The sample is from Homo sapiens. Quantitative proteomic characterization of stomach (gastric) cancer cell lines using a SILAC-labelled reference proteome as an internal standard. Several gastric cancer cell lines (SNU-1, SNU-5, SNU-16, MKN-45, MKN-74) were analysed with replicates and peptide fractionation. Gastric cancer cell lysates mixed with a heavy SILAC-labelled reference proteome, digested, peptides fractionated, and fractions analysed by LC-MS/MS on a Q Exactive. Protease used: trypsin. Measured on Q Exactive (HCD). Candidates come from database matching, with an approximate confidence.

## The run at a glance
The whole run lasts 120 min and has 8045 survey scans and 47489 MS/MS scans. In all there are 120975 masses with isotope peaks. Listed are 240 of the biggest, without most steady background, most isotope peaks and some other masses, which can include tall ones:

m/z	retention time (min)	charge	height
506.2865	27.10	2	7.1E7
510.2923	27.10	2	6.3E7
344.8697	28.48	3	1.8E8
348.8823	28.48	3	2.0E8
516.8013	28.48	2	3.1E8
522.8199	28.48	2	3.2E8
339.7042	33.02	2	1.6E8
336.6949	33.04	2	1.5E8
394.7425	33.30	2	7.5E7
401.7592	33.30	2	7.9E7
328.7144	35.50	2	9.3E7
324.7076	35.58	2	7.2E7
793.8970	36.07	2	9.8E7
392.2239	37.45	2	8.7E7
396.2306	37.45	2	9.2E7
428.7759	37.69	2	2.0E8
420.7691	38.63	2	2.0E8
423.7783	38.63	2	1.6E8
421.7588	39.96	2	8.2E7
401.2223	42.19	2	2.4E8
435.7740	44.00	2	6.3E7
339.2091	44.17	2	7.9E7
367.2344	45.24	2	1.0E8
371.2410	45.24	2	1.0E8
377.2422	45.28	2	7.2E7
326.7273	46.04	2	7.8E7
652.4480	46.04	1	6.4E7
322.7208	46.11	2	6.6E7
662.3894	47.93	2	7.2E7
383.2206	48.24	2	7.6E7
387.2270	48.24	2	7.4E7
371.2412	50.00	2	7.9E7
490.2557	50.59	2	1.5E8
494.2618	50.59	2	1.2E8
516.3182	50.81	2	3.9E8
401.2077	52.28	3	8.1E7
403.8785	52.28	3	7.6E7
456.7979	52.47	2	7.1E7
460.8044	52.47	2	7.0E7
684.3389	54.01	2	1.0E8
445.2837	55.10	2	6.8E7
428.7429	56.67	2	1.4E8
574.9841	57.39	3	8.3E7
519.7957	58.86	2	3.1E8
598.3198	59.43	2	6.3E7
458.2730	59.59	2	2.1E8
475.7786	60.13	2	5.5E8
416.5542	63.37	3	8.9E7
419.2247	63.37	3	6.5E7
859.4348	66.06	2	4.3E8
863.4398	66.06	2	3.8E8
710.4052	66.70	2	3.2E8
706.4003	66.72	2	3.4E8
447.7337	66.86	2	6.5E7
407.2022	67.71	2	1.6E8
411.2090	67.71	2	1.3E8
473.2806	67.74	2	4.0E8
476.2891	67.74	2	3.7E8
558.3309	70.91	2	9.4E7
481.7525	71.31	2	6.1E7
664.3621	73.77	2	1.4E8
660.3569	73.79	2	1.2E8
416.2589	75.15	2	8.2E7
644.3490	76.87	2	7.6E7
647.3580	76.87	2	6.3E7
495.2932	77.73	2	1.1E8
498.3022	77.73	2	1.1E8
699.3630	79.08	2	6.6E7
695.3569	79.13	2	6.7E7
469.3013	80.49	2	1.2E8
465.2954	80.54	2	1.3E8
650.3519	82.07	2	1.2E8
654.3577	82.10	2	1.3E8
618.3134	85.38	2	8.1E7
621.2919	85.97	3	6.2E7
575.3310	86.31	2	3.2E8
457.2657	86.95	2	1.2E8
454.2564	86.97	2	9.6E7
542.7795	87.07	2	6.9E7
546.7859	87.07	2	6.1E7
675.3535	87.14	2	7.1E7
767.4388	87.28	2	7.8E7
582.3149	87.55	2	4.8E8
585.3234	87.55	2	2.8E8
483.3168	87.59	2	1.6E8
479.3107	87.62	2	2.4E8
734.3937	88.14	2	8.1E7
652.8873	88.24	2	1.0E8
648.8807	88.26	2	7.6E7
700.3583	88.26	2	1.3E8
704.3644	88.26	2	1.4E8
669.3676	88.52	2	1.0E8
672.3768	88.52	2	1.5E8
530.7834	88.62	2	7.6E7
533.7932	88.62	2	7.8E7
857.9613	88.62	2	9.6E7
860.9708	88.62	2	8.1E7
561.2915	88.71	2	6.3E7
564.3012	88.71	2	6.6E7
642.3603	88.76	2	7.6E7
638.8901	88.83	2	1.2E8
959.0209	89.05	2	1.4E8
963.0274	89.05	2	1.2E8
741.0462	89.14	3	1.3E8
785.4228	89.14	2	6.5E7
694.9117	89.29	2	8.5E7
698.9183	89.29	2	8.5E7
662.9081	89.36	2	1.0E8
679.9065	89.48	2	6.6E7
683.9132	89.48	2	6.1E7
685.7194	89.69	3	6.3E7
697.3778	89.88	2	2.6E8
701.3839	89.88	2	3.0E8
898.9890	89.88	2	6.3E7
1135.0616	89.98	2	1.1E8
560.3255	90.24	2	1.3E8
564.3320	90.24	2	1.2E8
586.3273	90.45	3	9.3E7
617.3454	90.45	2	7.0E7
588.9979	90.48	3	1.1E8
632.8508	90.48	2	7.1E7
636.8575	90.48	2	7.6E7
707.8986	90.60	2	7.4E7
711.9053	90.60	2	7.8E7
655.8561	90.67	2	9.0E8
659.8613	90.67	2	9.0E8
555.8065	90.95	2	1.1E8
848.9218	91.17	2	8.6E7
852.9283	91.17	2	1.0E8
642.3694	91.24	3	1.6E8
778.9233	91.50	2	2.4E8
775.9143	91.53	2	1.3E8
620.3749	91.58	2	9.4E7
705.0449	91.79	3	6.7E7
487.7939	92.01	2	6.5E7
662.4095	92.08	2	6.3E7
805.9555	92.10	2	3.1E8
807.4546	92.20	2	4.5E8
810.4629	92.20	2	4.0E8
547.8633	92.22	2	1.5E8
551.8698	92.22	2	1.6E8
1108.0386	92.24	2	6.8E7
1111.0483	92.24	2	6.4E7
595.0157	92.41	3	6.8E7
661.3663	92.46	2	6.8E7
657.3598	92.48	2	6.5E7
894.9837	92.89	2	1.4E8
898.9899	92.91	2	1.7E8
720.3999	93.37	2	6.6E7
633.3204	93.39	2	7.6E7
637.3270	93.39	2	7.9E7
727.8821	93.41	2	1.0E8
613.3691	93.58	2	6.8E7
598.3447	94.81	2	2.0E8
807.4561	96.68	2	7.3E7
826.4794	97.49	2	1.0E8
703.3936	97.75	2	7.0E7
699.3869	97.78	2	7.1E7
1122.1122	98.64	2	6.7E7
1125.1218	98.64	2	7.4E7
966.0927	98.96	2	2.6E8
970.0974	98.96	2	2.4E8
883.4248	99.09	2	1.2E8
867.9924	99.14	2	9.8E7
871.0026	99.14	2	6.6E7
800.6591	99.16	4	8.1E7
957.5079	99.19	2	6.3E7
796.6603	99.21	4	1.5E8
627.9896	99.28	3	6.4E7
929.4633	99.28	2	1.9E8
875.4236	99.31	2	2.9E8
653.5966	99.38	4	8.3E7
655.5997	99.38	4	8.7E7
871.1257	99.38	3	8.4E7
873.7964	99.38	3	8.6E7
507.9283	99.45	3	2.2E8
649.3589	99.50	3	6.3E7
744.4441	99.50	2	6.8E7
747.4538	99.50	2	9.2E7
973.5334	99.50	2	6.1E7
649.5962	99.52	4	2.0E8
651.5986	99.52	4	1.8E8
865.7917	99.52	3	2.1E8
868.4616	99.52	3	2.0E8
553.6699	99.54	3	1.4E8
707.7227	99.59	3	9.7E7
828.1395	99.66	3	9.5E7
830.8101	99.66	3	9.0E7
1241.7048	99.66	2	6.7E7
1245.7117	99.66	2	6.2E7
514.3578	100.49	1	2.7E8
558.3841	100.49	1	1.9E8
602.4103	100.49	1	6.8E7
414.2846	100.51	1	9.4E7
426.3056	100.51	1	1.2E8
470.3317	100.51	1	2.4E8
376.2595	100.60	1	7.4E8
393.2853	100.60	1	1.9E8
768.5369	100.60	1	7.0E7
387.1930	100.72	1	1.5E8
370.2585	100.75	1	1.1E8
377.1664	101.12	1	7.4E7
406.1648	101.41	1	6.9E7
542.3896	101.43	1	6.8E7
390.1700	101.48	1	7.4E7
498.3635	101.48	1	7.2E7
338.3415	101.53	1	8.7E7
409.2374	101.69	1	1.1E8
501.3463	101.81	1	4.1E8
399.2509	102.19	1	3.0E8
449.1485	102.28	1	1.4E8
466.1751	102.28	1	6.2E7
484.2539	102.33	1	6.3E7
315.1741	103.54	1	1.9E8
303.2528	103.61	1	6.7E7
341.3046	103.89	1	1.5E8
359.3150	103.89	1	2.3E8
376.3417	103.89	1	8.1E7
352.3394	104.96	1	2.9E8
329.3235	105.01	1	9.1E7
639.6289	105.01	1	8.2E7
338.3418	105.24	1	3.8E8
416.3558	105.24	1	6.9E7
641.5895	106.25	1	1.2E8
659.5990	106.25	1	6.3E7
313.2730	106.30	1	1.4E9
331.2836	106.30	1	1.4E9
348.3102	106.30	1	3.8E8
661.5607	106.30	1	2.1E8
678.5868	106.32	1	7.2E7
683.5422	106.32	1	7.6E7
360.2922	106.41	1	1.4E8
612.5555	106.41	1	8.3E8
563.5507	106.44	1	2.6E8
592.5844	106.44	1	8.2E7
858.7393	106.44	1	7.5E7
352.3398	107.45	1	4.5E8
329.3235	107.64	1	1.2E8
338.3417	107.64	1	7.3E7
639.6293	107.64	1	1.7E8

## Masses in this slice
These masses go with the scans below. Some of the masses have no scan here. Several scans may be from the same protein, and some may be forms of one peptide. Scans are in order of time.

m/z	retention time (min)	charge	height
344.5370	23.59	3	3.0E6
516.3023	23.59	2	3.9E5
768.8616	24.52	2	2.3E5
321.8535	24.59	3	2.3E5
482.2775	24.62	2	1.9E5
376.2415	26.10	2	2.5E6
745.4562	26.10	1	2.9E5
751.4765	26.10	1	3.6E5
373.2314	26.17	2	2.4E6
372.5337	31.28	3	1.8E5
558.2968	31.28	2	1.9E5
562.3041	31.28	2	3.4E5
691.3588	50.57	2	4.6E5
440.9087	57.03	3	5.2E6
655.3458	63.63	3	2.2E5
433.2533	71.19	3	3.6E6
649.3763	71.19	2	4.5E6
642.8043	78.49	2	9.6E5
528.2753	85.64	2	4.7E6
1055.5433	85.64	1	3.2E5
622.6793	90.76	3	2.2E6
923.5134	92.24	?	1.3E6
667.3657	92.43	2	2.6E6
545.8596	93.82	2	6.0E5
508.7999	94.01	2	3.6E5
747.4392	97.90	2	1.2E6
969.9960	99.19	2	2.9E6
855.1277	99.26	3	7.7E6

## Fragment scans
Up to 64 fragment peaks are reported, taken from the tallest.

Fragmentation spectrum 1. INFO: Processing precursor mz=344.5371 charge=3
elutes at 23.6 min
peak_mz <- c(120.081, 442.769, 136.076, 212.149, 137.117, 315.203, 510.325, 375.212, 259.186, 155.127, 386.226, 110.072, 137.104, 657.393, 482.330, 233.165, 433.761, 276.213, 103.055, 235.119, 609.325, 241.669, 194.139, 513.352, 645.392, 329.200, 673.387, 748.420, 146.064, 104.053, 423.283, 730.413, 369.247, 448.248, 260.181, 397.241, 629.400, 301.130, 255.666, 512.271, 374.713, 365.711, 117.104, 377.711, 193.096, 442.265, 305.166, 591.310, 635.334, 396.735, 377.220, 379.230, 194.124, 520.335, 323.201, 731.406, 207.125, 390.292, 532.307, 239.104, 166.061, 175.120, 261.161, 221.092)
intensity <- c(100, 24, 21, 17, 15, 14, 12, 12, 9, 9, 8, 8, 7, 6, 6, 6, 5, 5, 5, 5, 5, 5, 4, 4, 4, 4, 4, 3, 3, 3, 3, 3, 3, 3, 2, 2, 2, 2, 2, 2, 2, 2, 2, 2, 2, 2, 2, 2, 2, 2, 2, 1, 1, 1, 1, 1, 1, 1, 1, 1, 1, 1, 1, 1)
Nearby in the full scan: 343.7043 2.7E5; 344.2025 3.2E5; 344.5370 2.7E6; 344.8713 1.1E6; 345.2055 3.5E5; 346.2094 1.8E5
Peak annotations: y1 (155.13); y2 (212.15); y3 (375.21); y5 (635.33); y7(2+) (448.25); b5 (657.39); b5(2+) (329.20); y1-18 (137.12); y2-18 (194.14); a5 (629.40); YG-28 internal (193.10); YG internal (221.09); LF-28 internal (233.17); LF internal (261.16); imm(M) (104.05); imm(F) (120.08); imm(Y) (136.08)
Suggested sequence: K(+8.01)LFM(+15.99)IYGK(+8.01)
Assignment confidence: 95%
Protein: Oxysterol-binding protein-related protein 2 (OSBPL2, Q9H1P3)

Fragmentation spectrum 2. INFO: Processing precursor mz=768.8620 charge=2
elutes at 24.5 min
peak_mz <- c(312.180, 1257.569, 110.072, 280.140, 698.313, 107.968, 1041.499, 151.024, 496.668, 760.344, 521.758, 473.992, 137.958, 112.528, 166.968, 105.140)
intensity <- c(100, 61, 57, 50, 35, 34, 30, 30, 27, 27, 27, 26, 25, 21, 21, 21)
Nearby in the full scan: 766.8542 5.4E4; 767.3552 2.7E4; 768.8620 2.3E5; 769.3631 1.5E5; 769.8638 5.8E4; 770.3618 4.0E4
Peak annotations: y2 (312.18); y10 (1041.50); y12 (1257.57); b3 (280.14); precursor-17(2+) (760.34); imm(H) (110.07)
Suggested sequence: AAHSEGNTTAGLDMR(+6.02)
Assignment confidence: 60%
Protein: T-complex protein 1 subunit beta (CCT2, P78371), if the peptide is right

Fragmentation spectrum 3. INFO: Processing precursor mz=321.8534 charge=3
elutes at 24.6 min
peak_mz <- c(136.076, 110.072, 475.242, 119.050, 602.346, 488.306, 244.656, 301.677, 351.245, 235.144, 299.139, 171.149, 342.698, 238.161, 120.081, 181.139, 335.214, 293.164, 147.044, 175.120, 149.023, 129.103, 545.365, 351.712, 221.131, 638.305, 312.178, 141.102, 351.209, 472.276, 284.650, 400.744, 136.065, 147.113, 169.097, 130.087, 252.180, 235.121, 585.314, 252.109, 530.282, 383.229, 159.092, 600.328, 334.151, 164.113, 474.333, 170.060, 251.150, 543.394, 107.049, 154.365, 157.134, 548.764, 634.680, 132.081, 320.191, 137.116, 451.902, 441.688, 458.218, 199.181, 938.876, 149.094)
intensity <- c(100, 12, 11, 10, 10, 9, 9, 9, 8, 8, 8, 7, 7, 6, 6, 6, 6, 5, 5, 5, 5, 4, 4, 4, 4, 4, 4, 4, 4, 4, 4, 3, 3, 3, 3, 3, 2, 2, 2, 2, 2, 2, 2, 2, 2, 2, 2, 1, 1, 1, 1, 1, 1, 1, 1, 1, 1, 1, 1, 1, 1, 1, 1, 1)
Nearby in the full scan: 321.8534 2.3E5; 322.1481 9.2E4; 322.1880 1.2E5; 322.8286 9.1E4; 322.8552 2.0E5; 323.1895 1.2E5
Peak annotations: y1 (181.14); y2 (238.16); y3 (351.25); y4 (488.31); y4(2+) (244.66); y5 (602.35); y5(2+) (301.68); y6(2+) (351.21); y7(2+) (400.74); y1-17 (164.11); y5-17 (585.31); y5-17(2+) (293.16); y6-17(2+) (342.70); a2 (235.14); HL internal (251.15); NH internal (252.11); imm(H) (110.07); imm(Y) (136.08)
Suggested sequence: YVVNHLGR(+6.02)
Assignment confidence: 99%
Protein: NADH dehydrogenase [ubiquinone] 1 alpha subcomplex subunit 9, mitochondrial (NDUFA9, Q16795)

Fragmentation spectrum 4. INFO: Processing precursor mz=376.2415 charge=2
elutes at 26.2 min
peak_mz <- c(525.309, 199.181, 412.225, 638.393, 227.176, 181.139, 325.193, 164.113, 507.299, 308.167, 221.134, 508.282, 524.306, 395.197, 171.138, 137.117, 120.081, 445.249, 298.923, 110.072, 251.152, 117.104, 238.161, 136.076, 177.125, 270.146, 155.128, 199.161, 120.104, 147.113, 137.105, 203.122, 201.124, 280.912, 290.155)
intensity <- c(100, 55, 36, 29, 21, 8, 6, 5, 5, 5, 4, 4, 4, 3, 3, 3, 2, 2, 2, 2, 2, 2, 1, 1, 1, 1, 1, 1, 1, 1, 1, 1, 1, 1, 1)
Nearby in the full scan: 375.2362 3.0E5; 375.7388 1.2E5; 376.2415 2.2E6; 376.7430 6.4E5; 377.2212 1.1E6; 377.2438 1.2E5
Peak annotations: y1 (181.14); y2 (238.16); y3 (325.19); y4 (412.23); y5 (525.31); y6 (638.39); b2 (227.18); y1-17 (164.11); y2-17 (221.13); y3-17 (308.17); y4-17 (395.20); y5-18 (507.30); y5-17 (508.28); a2 (199.18); LS internal (201.12)
Suggested sequence: ILLSSGR(+6.02)
Assignment confidence: 95%
Protein: T-complex protein 1 subunit beta (CCT2, P78371) (or a close relative)

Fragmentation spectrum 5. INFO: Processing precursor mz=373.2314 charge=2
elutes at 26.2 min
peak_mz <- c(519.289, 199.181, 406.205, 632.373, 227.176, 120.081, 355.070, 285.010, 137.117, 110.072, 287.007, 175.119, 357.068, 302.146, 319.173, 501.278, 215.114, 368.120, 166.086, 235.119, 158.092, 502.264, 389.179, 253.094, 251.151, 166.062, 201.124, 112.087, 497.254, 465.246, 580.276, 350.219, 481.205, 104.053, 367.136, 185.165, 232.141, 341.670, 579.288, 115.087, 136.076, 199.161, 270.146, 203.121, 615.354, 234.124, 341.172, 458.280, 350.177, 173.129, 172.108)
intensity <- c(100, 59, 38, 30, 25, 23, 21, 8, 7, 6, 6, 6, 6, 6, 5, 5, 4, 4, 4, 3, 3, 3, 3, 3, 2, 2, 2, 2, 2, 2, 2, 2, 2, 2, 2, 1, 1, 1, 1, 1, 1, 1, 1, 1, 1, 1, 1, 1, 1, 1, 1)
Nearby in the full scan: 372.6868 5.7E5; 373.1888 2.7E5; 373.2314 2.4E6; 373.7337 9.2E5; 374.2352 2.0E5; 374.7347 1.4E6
Compared with scan 4, the neutral mass is about 6.02 Da lighter. The peaks in common include that scan's b2. Shifted by that mass: scan 4's y1 to 175.12, y2 to 232.14, y3 to 319.17, y4 to 406.21, y5 to 519.29.
Peak annotations: y1 (175.12); y2 (232.14); y3 (319.17); y4 (406.21); y5 (519.29); y6 (632.37); b2 (227.18); y1-17 (158.09); y2-17 (215.11); y3-17 (302.15); y4-17 (389.18); y5-18 (501.28); y5-17 (502.26); a2 (199.18); LS-28 internal (173.13); LS internal (201.12); imm(R-17) (112.09)
Suggested sequence: ILLSSGR
Assignment confidence: 95%
Protein: T-complex protein 1 subunit beta (CCT2, P78371) (or a close relative)

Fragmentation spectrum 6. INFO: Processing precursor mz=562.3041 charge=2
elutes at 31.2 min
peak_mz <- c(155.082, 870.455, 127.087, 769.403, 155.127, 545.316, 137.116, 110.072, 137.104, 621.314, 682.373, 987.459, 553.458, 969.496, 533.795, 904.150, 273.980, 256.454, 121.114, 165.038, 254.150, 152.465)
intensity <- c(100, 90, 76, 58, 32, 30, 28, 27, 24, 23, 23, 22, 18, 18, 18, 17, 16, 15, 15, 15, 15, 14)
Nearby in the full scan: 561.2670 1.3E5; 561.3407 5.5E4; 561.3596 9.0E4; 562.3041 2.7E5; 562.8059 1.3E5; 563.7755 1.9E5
Peak annotations: y1 (155.13); y5 (545.32); y6 (682.37); y7 (769.40); y8 (870.46); y10(2+) (533.80); b2 (155.08); b3 (254.15); b10 (969.50); y1-18 (137.12); a2 (127.09); imm(H) (110.07)
Suggested sequence: GPVTSHGFSVK(+8.01)
Assignment confidence: 99%
Protein: Fibronectin type III domain-containing protein 3B (FNDC3B, Q53EP0)

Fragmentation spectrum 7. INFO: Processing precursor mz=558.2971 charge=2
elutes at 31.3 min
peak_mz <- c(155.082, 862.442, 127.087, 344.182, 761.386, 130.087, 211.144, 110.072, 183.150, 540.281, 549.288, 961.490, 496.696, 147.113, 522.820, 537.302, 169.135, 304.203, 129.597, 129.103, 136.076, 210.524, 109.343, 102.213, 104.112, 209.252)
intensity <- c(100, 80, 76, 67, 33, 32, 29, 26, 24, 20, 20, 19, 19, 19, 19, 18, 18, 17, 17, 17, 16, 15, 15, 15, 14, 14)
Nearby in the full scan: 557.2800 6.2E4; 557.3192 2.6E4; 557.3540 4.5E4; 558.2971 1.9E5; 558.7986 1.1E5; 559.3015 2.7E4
Compared with scan 6, the neutral mass is about 8.01 Da lighter. The peaks in common include that scan's b2. Shifted by that mass: that scan's y1 to 147.11, y5 to 537.30, y7 to 761.39, y8 to 862.44.
Peak annotations: y1 (147.11); y5 (537.30); y7 (761.39); y8 (862.44); b2 (155.08); y1-18 (129.10); y1-17 (130.09); a2 (127.09); precursor-18(2+) (549.29); imm(H) (110.07)
Suggested sequence: GPVTSHGFSVK
Assignment confidence: 99%
Protein: Fibronectin type III domain-containing protein 3B (FNDC3B, Q53EP0)

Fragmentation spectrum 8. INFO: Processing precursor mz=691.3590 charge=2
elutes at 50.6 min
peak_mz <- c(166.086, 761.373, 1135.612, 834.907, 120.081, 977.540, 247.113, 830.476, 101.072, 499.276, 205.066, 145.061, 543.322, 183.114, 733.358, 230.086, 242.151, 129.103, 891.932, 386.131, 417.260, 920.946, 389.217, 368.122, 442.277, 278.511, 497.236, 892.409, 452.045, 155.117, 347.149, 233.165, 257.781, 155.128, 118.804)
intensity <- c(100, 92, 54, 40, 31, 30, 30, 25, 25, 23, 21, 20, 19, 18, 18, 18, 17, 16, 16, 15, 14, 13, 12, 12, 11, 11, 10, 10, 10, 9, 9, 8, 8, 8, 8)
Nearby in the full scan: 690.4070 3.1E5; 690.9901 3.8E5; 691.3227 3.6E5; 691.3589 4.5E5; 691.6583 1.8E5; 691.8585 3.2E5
Peak annotations: y1 (155.13); y4 (442.28); y5 (543.32); y8 (830.48); y9 (977.54); y11 (1135.61); b2 (247.11); b2-64 (183.11); imm(F) (120.08)
Suggested sequence: VM(+15.99)GTFSTVTSTVK(+8.01)
Assignment confidence: 99%
Protein: Signal recognition particle receptor subunit alpha (SRPRA, P08240)

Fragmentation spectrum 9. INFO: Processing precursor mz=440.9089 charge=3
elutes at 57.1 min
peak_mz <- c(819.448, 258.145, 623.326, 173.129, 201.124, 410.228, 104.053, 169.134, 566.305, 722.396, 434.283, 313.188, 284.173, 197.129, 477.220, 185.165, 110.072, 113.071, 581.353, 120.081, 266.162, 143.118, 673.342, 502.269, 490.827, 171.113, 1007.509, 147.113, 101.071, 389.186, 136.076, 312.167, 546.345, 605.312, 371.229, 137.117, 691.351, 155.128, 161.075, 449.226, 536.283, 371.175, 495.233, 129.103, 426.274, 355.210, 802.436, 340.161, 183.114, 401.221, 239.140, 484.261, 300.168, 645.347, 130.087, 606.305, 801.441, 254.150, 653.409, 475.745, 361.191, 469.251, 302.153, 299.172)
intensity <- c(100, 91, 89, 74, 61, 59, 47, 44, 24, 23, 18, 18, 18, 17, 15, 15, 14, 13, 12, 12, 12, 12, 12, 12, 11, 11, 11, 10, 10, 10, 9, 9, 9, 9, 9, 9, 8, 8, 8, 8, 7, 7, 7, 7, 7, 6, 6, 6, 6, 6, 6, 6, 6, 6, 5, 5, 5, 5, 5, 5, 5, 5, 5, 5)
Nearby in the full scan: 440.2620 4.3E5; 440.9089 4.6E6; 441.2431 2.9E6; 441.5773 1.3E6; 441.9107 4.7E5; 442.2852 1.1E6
Peak annotations: y1 (147.11); y2 (284.17); y3 (355.21); y4 (469.25); y5 (566.31); y6 (623.33); y6(2+) (312.17); y7 (722.40); y8 (819.45); y8(2+) (410.23); y9(2+) (475.75); y10 (1007.51); b2 (201.12); b4 (371.23); b5 (502.27); y1-18 (129.10); y1-17 (130.09); y2-18 (266.16); y6-17 (606.31); b2-18 (183.11); b5-18 (484.26); a2 (173.13); LG-28 internal (143.12); PV-28 internal (169.13); LG internal (171.11); PV internal (197.13); PVG internal (254.15); SLG internal (258.15); LGM internal (302.15); GPNA internal (340.16); SLGM internal (389.19); PVGPNA internal (536.28); imm(M) (104.05); imm(H) (110.07)
Suggested sequence: ISLGMPVGPNAHK
Assignment confidence: 99%
Protein: Splicing factor 3B subunit 2 (SF3B2, Q13435)

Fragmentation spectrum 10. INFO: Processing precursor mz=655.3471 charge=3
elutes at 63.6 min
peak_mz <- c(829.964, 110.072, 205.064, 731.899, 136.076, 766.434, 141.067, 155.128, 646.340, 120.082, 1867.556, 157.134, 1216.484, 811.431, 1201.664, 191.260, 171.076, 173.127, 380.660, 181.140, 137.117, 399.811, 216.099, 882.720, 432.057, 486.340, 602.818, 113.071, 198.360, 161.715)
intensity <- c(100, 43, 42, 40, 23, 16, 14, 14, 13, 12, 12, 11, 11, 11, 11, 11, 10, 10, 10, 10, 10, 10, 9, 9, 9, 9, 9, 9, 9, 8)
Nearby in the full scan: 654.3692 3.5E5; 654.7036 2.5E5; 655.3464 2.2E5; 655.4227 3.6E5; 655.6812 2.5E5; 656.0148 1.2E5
Peak annotations: y1 (181.14); y7 (766.43); y13(2+) (731.90); y15(2+) (829.96); b2 (205.06); b2-64 (141.07)
Suggested sequence: M(+15.99)GTPVPR(+6.02)PPQDMGQIGVR(+6.02)
Assignment confidence: 90%
Protein: Splicing factor 3B subunit 2 (SF3B2, Q13435)

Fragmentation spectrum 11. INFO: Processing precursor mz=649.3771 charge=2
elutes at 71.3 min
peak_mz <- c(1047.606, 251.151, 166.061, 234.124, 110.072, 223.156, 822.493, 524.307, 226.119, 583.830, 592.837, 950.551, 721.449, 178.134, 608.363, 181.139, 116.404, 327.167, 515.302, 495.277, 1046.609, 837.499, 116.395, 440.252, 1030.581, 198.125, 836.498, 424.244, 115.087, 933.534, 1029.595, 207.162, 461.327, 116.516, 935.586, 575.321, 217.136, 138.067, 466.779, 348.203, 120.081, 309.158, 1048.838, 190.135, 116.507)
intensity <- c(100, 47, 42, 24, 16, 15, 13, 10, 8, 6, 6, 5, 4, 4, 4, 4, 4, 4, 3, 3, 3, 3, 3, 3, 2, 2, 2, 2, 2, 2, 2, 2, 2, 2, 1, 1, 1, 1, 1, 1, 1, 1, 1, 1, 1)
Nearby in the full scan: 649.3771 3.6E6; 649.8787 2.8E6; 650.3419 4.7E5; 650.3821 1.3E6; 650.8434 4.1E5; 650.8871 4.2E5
Peak annotations: y1 (181.14); y3 (424.24); y4 (495.28); y5 (608.36); y6 (721.45); y7 (822.49); y8 (950.55); y9 (1047.61); y9(2+) (524.31); y10(2+) (592.84); b2 (251.15); b3 (348.20); y8-17 (933.53); y8-18(2+) (466.78); y9-18 (1029.60); y9-17 (1030.58); y9-18(2+) (515.30); y10-18(2+) (583.83); a2 (223.16); PQ-28 internal (198.13); PQ internal (226.12); PQT-18 internal (309.16); PQT internal (327.17); PQTI internal (440.25); imm(H) (110.07)
Suggested sequence: IHPQTIIAGWR(+6.02)
Assignment confidence: 99%
Protein: T-complex protein 1 subunit beta (CCT2, P78371)

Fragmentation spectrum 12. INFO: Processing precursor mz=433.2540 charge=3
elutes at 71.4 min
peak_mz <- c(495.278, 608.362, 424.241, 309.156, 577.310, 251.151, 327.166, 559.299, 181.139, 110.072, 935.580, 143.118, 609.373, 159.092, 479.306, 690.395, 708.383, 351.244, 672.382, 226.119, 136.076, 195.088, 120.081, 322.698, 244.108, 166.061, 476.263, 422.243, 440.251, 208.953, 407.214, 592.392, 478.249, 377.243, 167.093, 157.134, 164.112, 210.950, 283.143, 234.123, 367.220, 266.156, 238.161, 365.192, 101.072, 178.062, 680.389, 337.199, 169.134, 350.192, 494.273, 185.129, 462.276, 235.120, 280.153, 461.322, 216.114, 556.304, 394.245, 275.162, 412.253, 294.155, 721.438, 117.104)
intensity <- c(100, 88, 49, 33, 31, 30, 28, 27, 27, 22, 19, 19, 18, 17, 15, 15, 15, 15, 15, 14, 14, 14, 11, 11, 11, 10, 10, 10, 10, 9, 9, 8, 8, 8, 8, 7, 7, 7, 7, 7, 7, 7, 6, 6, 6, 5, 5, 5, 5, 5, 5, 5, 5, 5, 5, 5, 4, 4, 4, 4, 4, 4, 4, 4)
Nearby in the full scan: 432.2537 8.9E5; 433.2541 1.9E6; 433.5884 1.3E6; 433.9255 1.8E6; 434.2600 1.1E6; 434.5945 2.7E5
Same neutral mass as scan 11, in a different charge state and at about the same time. Shared peaks include scan 11's b2, y1, y3, y4 and y5.
Peak annotations: y1 (181.14); y2 (367.22); y3 (424.24); y4 (495.28); y5 (608.36); b2 (251.15); b4 (476.26); b5 (577.31); b6 (690.40); y1-17 (164.11); y2-17 (350.19); y3-17 (407.21); y4-17 (478.25); b5-18 (559.30); b5-18(2+) (280.15); b6-18 (672.38); IA-28 internal (157.13); IA internal (185.13); GW-28 internal (216.11); PQ internal (226.12); HP internal (235.12); GW internal (244.11); PQT-18 internal (309.16); PQT internal (327.17); PQTI internal (440.25); imm(Q) (101.07); imm(H) (110.07); imm(W) (159.09)
Suggested sequence: IHPQTIIAGWR(+6.02)
Assignment confidence: 99%
Protein: T-complex protein 1 subunit beta (CCT2, P78371)

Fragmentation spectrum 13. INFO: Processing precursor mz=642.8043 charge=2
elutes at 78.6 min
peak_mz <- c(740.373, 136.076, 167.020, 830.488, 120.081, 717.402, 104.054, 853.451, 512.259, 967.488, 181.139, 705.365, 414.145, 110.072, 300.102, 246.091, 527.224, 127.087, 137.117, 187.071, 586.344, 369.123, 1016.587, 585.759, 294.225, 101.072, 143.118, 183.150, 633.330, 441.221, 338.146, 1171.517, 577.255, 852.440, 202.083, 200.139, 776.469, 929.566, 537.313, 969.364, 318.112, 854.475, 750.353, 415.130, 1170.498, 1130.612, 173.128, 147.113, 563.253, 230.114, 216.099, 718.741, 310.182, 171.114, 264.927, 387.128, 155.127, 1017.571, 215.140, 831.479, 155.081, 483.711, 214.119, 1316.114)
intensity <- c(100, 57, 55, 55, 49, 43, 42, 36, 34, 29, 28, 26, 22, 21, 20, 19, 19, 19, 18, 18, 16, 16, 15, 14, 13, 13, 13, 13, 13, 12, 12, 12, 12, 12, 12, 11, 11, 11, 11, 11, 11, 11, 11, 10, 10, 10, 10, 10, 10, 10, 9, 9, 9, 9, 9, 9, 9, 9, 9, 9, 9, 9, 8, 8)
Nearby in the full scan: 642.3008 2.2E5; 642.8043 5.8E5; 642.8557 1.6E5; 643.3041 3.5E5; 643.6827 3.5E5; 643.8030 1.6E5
Peak annotations: y1 (181.14); y2 (310.18); y3 (441.22); y4 (512.26); y6 (740.37); y7 (853.45); y8 (967.49); b2 (187.07); b3 (318.11); b3-18 (300.10); b4-18 (414.15); b4-17 (415.13); b5-18 (527.22); imm(M) (104.05)
Suggested sequence: EGMNIVEAMER(+6.02)
Assignment confidence: 99%
Protein: Peptidyl-prolyl cis-trans isomerase A (PPIA, P62937)

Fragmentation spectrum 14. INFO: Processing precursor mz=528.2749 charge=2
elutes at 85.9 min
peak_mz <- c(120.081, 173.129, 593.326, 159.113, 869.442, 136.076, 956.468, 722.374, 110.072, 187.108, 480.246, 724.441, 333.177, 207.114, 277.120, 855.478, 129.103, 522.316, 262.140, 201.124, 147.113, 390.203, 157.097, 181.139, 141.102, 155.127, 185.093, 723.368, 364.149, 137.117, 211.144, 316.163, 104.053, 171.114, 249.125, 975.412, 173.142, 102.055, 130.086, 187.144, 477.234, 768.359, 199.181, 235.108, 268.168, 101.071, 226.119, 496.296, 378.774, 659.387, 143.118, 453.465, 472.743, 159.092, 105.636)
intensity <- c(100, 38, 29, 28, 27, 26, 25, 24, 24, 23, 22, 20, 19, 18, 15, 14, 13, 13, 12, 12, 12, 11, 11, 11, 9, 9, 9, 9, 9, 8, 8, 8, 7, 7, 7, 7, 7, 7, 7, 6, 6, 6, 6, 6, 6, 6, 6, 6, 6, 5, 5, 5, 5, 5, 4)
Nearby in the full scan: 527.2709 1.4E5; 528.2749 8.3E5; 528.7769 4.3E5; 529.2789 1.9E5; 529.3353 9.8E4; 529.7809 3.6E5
Peak annotations: y1 (147.11); y2 (262.14); y3 (333.18); y4 (480.25); y5 (593.33); y6 (722.37); y7 (869.44); y8 (956.47); b2 (187.11); b6 (723.37); y1-18 (129.10); y1-17 (130.09); b3-18 (316.16); a2 (159.11); SF-28 internal (207.11); SF internal (235.11); FE-28 internal (249.13); FE internal (277.12); SFE internal (364.15); FEL internal (390.20); SFEL internal (477.23); imm(E) (102.06); imm(F) (120.08)
Suggested sequence: VSFELFADK
Assignment confidence: 99%
Protein: Peptidyl-prolyl cis-trans isomerase A (PPIA, P62937)

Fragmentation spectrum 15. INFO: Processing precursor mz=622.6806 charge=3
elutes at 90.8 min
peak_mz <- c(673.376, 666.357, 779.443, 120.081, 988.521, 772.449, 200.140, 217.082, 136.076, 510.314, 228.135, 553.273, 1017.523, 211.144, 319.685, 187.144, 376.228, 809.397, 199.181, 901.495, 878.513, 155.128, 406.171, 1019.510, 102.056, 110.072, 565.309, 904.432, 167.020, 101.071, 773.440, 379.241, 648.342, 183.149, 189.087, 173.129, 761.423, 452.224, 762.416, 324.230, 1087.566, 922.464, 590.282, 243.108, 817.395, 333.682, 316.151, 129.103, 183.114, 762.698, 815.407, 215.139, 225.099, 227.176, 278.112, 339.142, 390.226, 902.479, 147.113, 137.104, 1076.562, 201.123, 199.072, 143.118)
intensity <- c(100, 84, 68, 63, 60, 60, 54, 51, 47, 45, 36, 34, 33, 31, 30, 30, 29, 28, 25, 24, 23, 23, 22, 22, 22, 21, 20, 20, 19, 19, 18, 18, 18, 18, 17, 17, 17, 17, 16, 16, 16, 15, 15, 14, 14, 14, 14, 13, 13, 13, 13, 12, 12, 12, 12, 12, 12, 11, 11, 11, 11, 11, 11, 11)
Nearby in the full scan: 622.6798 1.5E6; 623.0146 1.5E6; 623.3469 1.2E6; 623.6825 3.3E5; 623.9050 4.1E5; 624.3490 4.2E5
Peak annotations: y1 (155.13); y4 (510.31); y5 (673.38); y6 (772.45); y7 (901.50); y8 (988.52); b2 (215.14); b5 (553.27); b6 (666.36); b6(2+) (333.68); b7 (779.44); b7(2+) (390.23); b8 (878.51); y3-17 (379.24); b6-18 (648.34); b7-18 (761.42); b7-17 (762.42); b10-18 (1076.56); a2 (187.14); LS-28 internal (173.13); LS-18 internal (183.11); SE-28 internal (189.09); SE-18 internal (199.07); LL-28 internal (199.18); NL-28 internal (200.14); LS internal (201.12); SE internal (217.08); SH internal (225.10); LL internal (227.18); NL internal (228.14); NQ internal (243.11); YN internal (278.11); VSE internal (316.15); SHN internal (339.14); YNQ internal (406.17); LSHN internal (452.22); imm(Q) (101.07); imm(E) (102.06); imm(H) (110.07); imm(Y) (136.08)
Suggested sequence: TLSHNLLVSEVYNQLK(+8.01)
Assignment confidence: 99%
Protein: Cullin-4B (CUL4B, Q13620)

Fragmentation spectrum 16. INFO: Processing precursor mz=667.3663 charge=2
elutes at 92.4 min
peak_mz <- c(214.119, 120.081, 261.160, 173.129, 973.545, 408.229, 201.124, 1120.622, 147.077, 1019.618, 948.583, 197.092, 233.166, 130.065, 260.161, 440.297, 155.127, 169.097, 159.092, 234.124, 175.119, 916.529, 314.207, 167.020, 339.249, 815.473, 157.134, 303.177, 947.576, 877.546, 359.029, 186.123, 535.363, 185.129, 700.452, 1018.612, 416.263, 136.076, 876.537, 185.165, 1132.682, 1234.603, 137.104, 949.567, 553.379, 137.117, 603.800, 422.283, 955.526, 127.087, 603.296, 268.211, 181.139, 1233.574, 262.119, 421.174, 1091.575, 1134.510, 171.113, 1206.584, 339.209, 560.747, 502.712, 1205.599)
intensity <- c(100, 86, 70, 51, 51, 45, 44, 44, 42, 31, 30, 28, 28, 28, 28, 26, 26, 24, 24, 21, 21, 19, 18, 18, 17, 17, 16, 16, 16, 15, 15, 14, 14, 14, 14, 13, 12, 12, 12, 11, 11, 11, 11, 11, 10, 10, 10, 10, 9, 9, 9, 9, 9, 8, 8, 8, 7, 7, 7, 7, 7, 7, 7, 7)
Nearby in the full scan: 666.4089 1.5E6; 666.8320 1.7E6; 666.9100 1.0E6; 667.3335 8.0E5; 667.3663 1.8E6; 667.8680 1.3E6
Peak annotations: y1 (155.13); y2 (268.21); y3 (339.25); y4 (440.30); y5 (553.38); y6 (700.45); y7 (815.47); y8 (916.53); y9 (973.55); y10 (1120.62); b2 (214.12); y1-18 (137.12); y4-18 (422.28); y9-18 (955.53); b2-17 (197.09); a2 (186.12); FGTD internal (421.17); imm(F) (120.08)
Suggested sequence: VNFGTDFLTAIK(+8.01)
Assignment confidence: 99%
Protein: Tubulin-specific chaperone E (TBCE, Q15813)

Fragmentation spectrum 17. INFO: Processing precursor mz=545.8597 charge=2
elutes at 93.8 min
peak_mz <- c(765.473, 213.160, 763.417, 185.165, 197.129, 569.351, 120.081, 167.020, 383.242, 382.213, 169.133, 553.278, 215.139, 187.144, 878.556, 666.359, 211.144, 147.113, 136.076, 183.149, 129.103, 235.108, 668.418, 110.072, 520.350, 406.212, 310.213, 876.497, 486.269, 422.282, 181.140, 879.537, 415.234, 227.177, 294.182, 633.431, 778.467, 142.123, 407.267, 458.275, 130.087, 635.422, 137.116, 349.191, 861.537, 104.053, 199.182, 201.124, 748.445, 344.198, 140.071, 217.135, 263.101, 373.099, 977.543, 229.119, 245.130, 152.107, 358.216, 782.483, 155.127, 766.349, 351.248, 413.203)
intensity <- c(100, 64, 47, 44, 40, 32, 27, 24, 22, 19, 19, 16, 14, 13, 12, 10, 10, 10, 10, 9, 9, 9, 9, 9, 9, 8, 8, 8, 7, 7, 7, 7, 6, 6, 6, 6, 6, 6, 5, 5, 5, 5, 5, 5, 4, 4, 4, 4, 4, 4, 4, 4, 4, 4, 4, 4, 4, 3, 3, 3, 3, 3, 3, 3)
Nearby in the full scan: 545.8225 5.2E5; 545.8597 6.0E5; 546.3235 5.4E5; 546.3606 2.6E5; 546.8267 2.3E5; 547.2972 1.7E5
Peak annotations: y1 (181.14); y3 (351.25); y4 (422.28); y5 (569.35); y6 (668.42); y7 (765.47); y7(2+) (383.24); y8 (878.56); b2 (213.16); y7-17 (748.45); y8-17 (861.54); a2 (185.17); PV-28 internal (169.13); IP-28 internal (183.15); PV internal (197.13); LI-28 internal (199.18); IP internal (211.14); LI internal (227.18); IPV internal (310.21); PVF internal (344.20); PVFA internal (415.23); imm(F) (120.08)
Suggested sequence: VLIPVFALGR(+6.02)
Assignment confidence: 99%
Protein: Integrator complex subunit 11 (INTS11, Q5TA45)

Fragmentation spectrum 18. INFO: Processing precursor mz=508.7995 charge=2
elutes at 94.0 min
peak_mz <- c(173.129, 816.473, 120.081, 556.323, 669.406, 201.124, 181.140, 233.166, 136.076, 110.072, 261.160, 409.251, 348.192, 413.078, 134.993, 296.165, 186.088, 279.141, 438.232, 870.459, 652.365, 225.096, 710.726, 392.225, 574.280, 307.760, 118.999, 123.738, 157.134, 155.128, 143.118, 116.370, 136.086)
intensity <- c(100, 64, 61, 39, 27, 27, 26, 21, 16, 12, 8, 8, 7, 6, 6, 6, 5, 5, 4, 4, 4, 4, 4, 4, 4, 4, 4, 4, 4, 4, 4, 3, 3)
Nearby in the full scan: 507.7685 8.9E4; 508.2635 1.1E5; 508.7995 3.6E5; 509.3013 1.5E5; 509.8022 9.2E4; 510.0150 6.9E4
Peak annotations: y1 (181.14); y2 (296.17); y3 (409.25); y4 (556.32); y5 (669.41); y6 (816.47); b2 (201.12); b3 (348.19); y2-17 (279.14); y3-17 (392.23); a2 (173.13); IF-28 internal (233.17); IF internal (261.16); imm(F) (120.08)
Suggested sequence: SIFLFLDR(+6.02)
Assignment confidence: 99%
Protein: Cullin-4B (CUL4B, Q13620) (or a close relative)

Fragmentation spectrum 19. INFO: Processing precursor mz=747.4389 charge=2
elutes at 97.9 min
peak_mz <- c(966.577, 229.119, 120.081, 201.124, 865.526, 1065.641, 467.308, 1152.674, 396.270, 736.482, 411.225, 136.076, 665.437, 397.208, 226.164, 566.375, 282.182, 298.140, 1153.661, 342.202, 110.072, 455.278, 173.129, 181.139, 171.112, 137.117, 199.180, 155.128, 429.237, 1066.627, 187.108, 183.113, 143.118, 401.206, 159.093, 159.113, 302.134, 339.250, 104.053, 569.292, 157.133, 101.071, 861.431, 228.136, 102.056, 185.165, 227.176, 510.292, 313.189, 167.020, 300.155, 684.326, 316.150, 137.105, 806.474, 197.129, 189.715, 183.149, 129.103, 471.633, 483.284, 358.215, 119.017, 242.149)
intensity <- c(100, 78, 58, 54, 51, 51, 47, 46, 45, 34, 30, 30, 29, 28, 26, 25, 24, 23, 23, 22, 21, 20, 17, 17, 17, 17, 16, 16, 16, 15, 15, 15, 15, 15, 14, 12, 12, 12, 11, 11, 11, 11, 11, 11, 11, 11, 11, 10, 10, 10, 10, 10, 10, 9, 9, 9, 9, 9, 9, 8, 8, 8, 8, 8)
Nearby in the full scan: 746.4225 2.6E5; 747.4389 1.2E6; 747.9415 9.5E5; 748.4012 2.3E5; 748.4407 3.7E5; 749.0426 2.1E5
Peak annotations: y1 (155.13); y2 (226.16); y3 (339.25); y4 (396.27); y5 (467.31); y6 (566.38); y7 (665.44); y8 (736.48); y9 (865.53); y10 (966.58); y11 (1065.64); y12 (1152.67); b2 (229.12); b3 (342.20); b4 (429.24); y1-18 (137.12); b4-18 (411.23); b5-18 (510.29); a2 (201.12); AV-28 internal (143.12); SV-28 internal (159.11); AV internal (171.11); SV internal (187.11); VAG internal (228.14); AGI internal (242.15); DLS-18 internal (298.14); EAV internal (300.16); TEA internal (302.13); AGIA internal (313.19); DLS internal (316.15); VTEA internal (401.21); imm(E) (102.06)
Suggested sequence: LDLSVTEAVVAGIAK(+8.01)
Assignment confidence: 99%
Protein: Trifunctional purine biosynthetic protein adenosine-3 (GART, P22102)

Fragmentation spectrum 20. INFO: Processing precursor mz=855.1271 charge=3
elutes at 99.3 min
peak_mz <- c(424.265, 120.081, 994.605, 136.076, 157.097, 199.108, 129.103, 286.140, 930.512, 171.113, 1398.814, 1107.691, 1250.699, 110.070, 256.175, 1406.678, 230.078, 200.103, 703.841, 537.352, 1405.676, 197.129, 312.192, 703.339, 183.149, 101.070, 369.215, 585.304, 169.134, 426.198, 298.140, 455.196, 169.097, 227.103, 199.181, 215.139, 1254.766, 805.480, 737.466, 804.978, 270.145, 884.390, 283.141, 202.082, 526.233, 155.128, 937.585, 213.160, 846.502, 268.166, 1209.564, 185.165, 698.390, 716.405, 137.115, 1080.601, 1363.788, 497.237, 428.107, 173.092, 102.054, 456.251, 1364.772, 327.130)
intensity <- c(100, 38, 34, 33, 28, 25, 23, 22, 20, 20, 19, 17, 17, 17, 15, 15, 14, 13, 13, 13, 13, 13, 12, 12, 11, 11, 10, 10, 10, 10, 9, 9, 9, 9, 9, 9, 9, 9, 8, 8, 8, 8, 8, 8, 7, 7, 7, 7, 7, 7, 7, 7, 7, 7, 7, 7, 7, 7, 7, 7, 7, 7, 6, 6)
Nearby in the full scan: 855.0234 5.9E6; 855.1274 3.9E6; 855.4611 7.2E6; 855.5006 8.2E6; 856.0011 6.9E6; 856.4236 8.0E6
Peak annotations: y1 (155.13); y10 (1080.60); y12 (1250.70); y13 (1363.79); y18(2+) (930.51); b2 (157.10); b3 (286.14); y1-18 (137.12); a2 (129.10); PEA internal (298.14); PEAQ internal (426.20); PEAQA internal (497.24); imm(Q) (101.07); imm(E) (102.05); imm(H) (110.07); imm(F) (120.08)
Suggested sequence: GVEITGFPEAQALGLEVFHAGTALK(+8.01)
Assignment confidence: 90%
Protein: Trifunctional purine biosynthetic protein adenosine-3 (GART, P22102)

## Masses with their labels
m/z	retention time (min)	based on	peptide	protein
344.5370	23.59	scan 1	K(+8.01)LFM(+15.99)IYGK(+8.01)	OSBPL2
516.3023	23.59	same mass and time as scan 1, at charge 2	K(+8.01)LFM(+15.99)IYGK(+8.01)	OSBPL2
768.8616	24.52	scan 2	AAHSEGNTTAGLDMR(+6.02) (uncertain)	CCT2, if the peptide is right
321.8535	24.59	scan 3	YVVNHLGR(+6.02)	NDUFA9
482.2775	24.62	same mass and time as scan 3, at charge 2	YVVNHLGR(+6.02)	NDUFA9
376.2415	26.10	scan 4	ILLSSGR(+6.02)	CCT2 (or a close relative)
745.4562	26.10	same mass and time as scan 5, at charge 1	ILLSSGR	CCT2 (or a close relative)
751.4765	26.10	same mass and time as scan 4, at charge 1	ILLSSGR(+6.02)	CCT2 (or a close relative)
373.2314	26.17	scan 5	ILLSSGR	CCT2 (or a close relative)
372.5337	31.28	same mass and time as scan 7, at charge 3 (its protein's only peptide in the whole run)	GPVTSHGFSVK	FNDC3B (rests on one peptide)
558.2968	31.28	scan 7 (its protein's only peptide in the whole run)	GPVTSHGFSVK	FNDC3B (rests on one peptide)
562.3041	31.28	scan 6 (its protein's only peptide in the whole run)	GPVTSHGFSVK(+8.01)	FNDC3B (rests on one peptide)
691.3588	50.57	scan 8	VM(+15.99)GTFSTVTSTVK(+8.01)	SRPRA
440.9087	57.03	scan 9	ISLGMPVGPNAHK	SF3B2
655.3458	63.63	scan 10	M(+15.99)GTPVPR(+6.02)PPQDMGQIGVR(+6.02)	SF3B2
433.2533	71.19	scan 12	IHPQTIIAGWR(+6.02)	CCT2
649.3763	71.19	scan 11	IHPQTIIAGWR(+6.02)	CCT2
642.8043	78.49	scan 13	EGMNIVEAMER(+6.02)	PPIA
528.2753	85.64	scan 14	VSFELFADK	PPIA
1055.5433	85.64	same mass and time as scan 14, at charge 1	VSFELFADK	PPIA
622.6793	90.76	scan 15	TLSHNLLVSEVYNQLK(+8.01)	CUL4B
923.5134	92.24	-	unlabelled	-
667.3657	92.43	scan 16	VNFGTDFLTAIK(+8.01)	TBCE
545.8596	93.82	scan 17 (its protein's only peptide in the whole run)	VLIPVFALGR(+6.02)	INTS11 (rests on one peptide)
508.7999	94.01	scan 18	SIFLFLDR(+6.02)	CUL4B (or a close relative)
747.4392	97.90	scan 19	LDLSVTEAVVAGIAK(+8.01)	GART
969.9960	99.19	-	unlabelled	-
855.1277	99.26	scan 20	GVEITGFPEAQALGLEVFHAGTALK(+8.01)	GART

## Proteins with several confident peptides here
- Scans 4, 5, 11 and 12: 2 peptides of T-complex protein 1 subunit beta (CCT2, P78371). These scans cover residues 51-57 and 121-131 of its 535 residues. 1 of the peptides could also come from a close relative. Scan 2 may belong here too.
- Scans 9 and 10: 2 peptides of Splicing factor 3B subunit 2 (SF3B2, Q13435). These scans cover residues 199-216 and 615-627 of its 895 residues.
- Scans 13 and 14: 2 peptides of Peptidyl-prolyl cis-trans isomerase A (PPIA, P62937). These scans cover residues 20-28 and 134-144 of its 165 residues.
- Scans 15 and 18: 2 peptides of Cullin-4B (CUL4B, Q13620). These scans cover residues 305-312 and 863-878 of its 913 residues. 1 of the peptides could also come from a close relative.
- Scans 19 and 20: 2 peptides of Trifunctional purine biosynthetic protein adenosine-3 (GART, P22102). These scans cover residues 351-375 and 543-557 of its 1010 residues.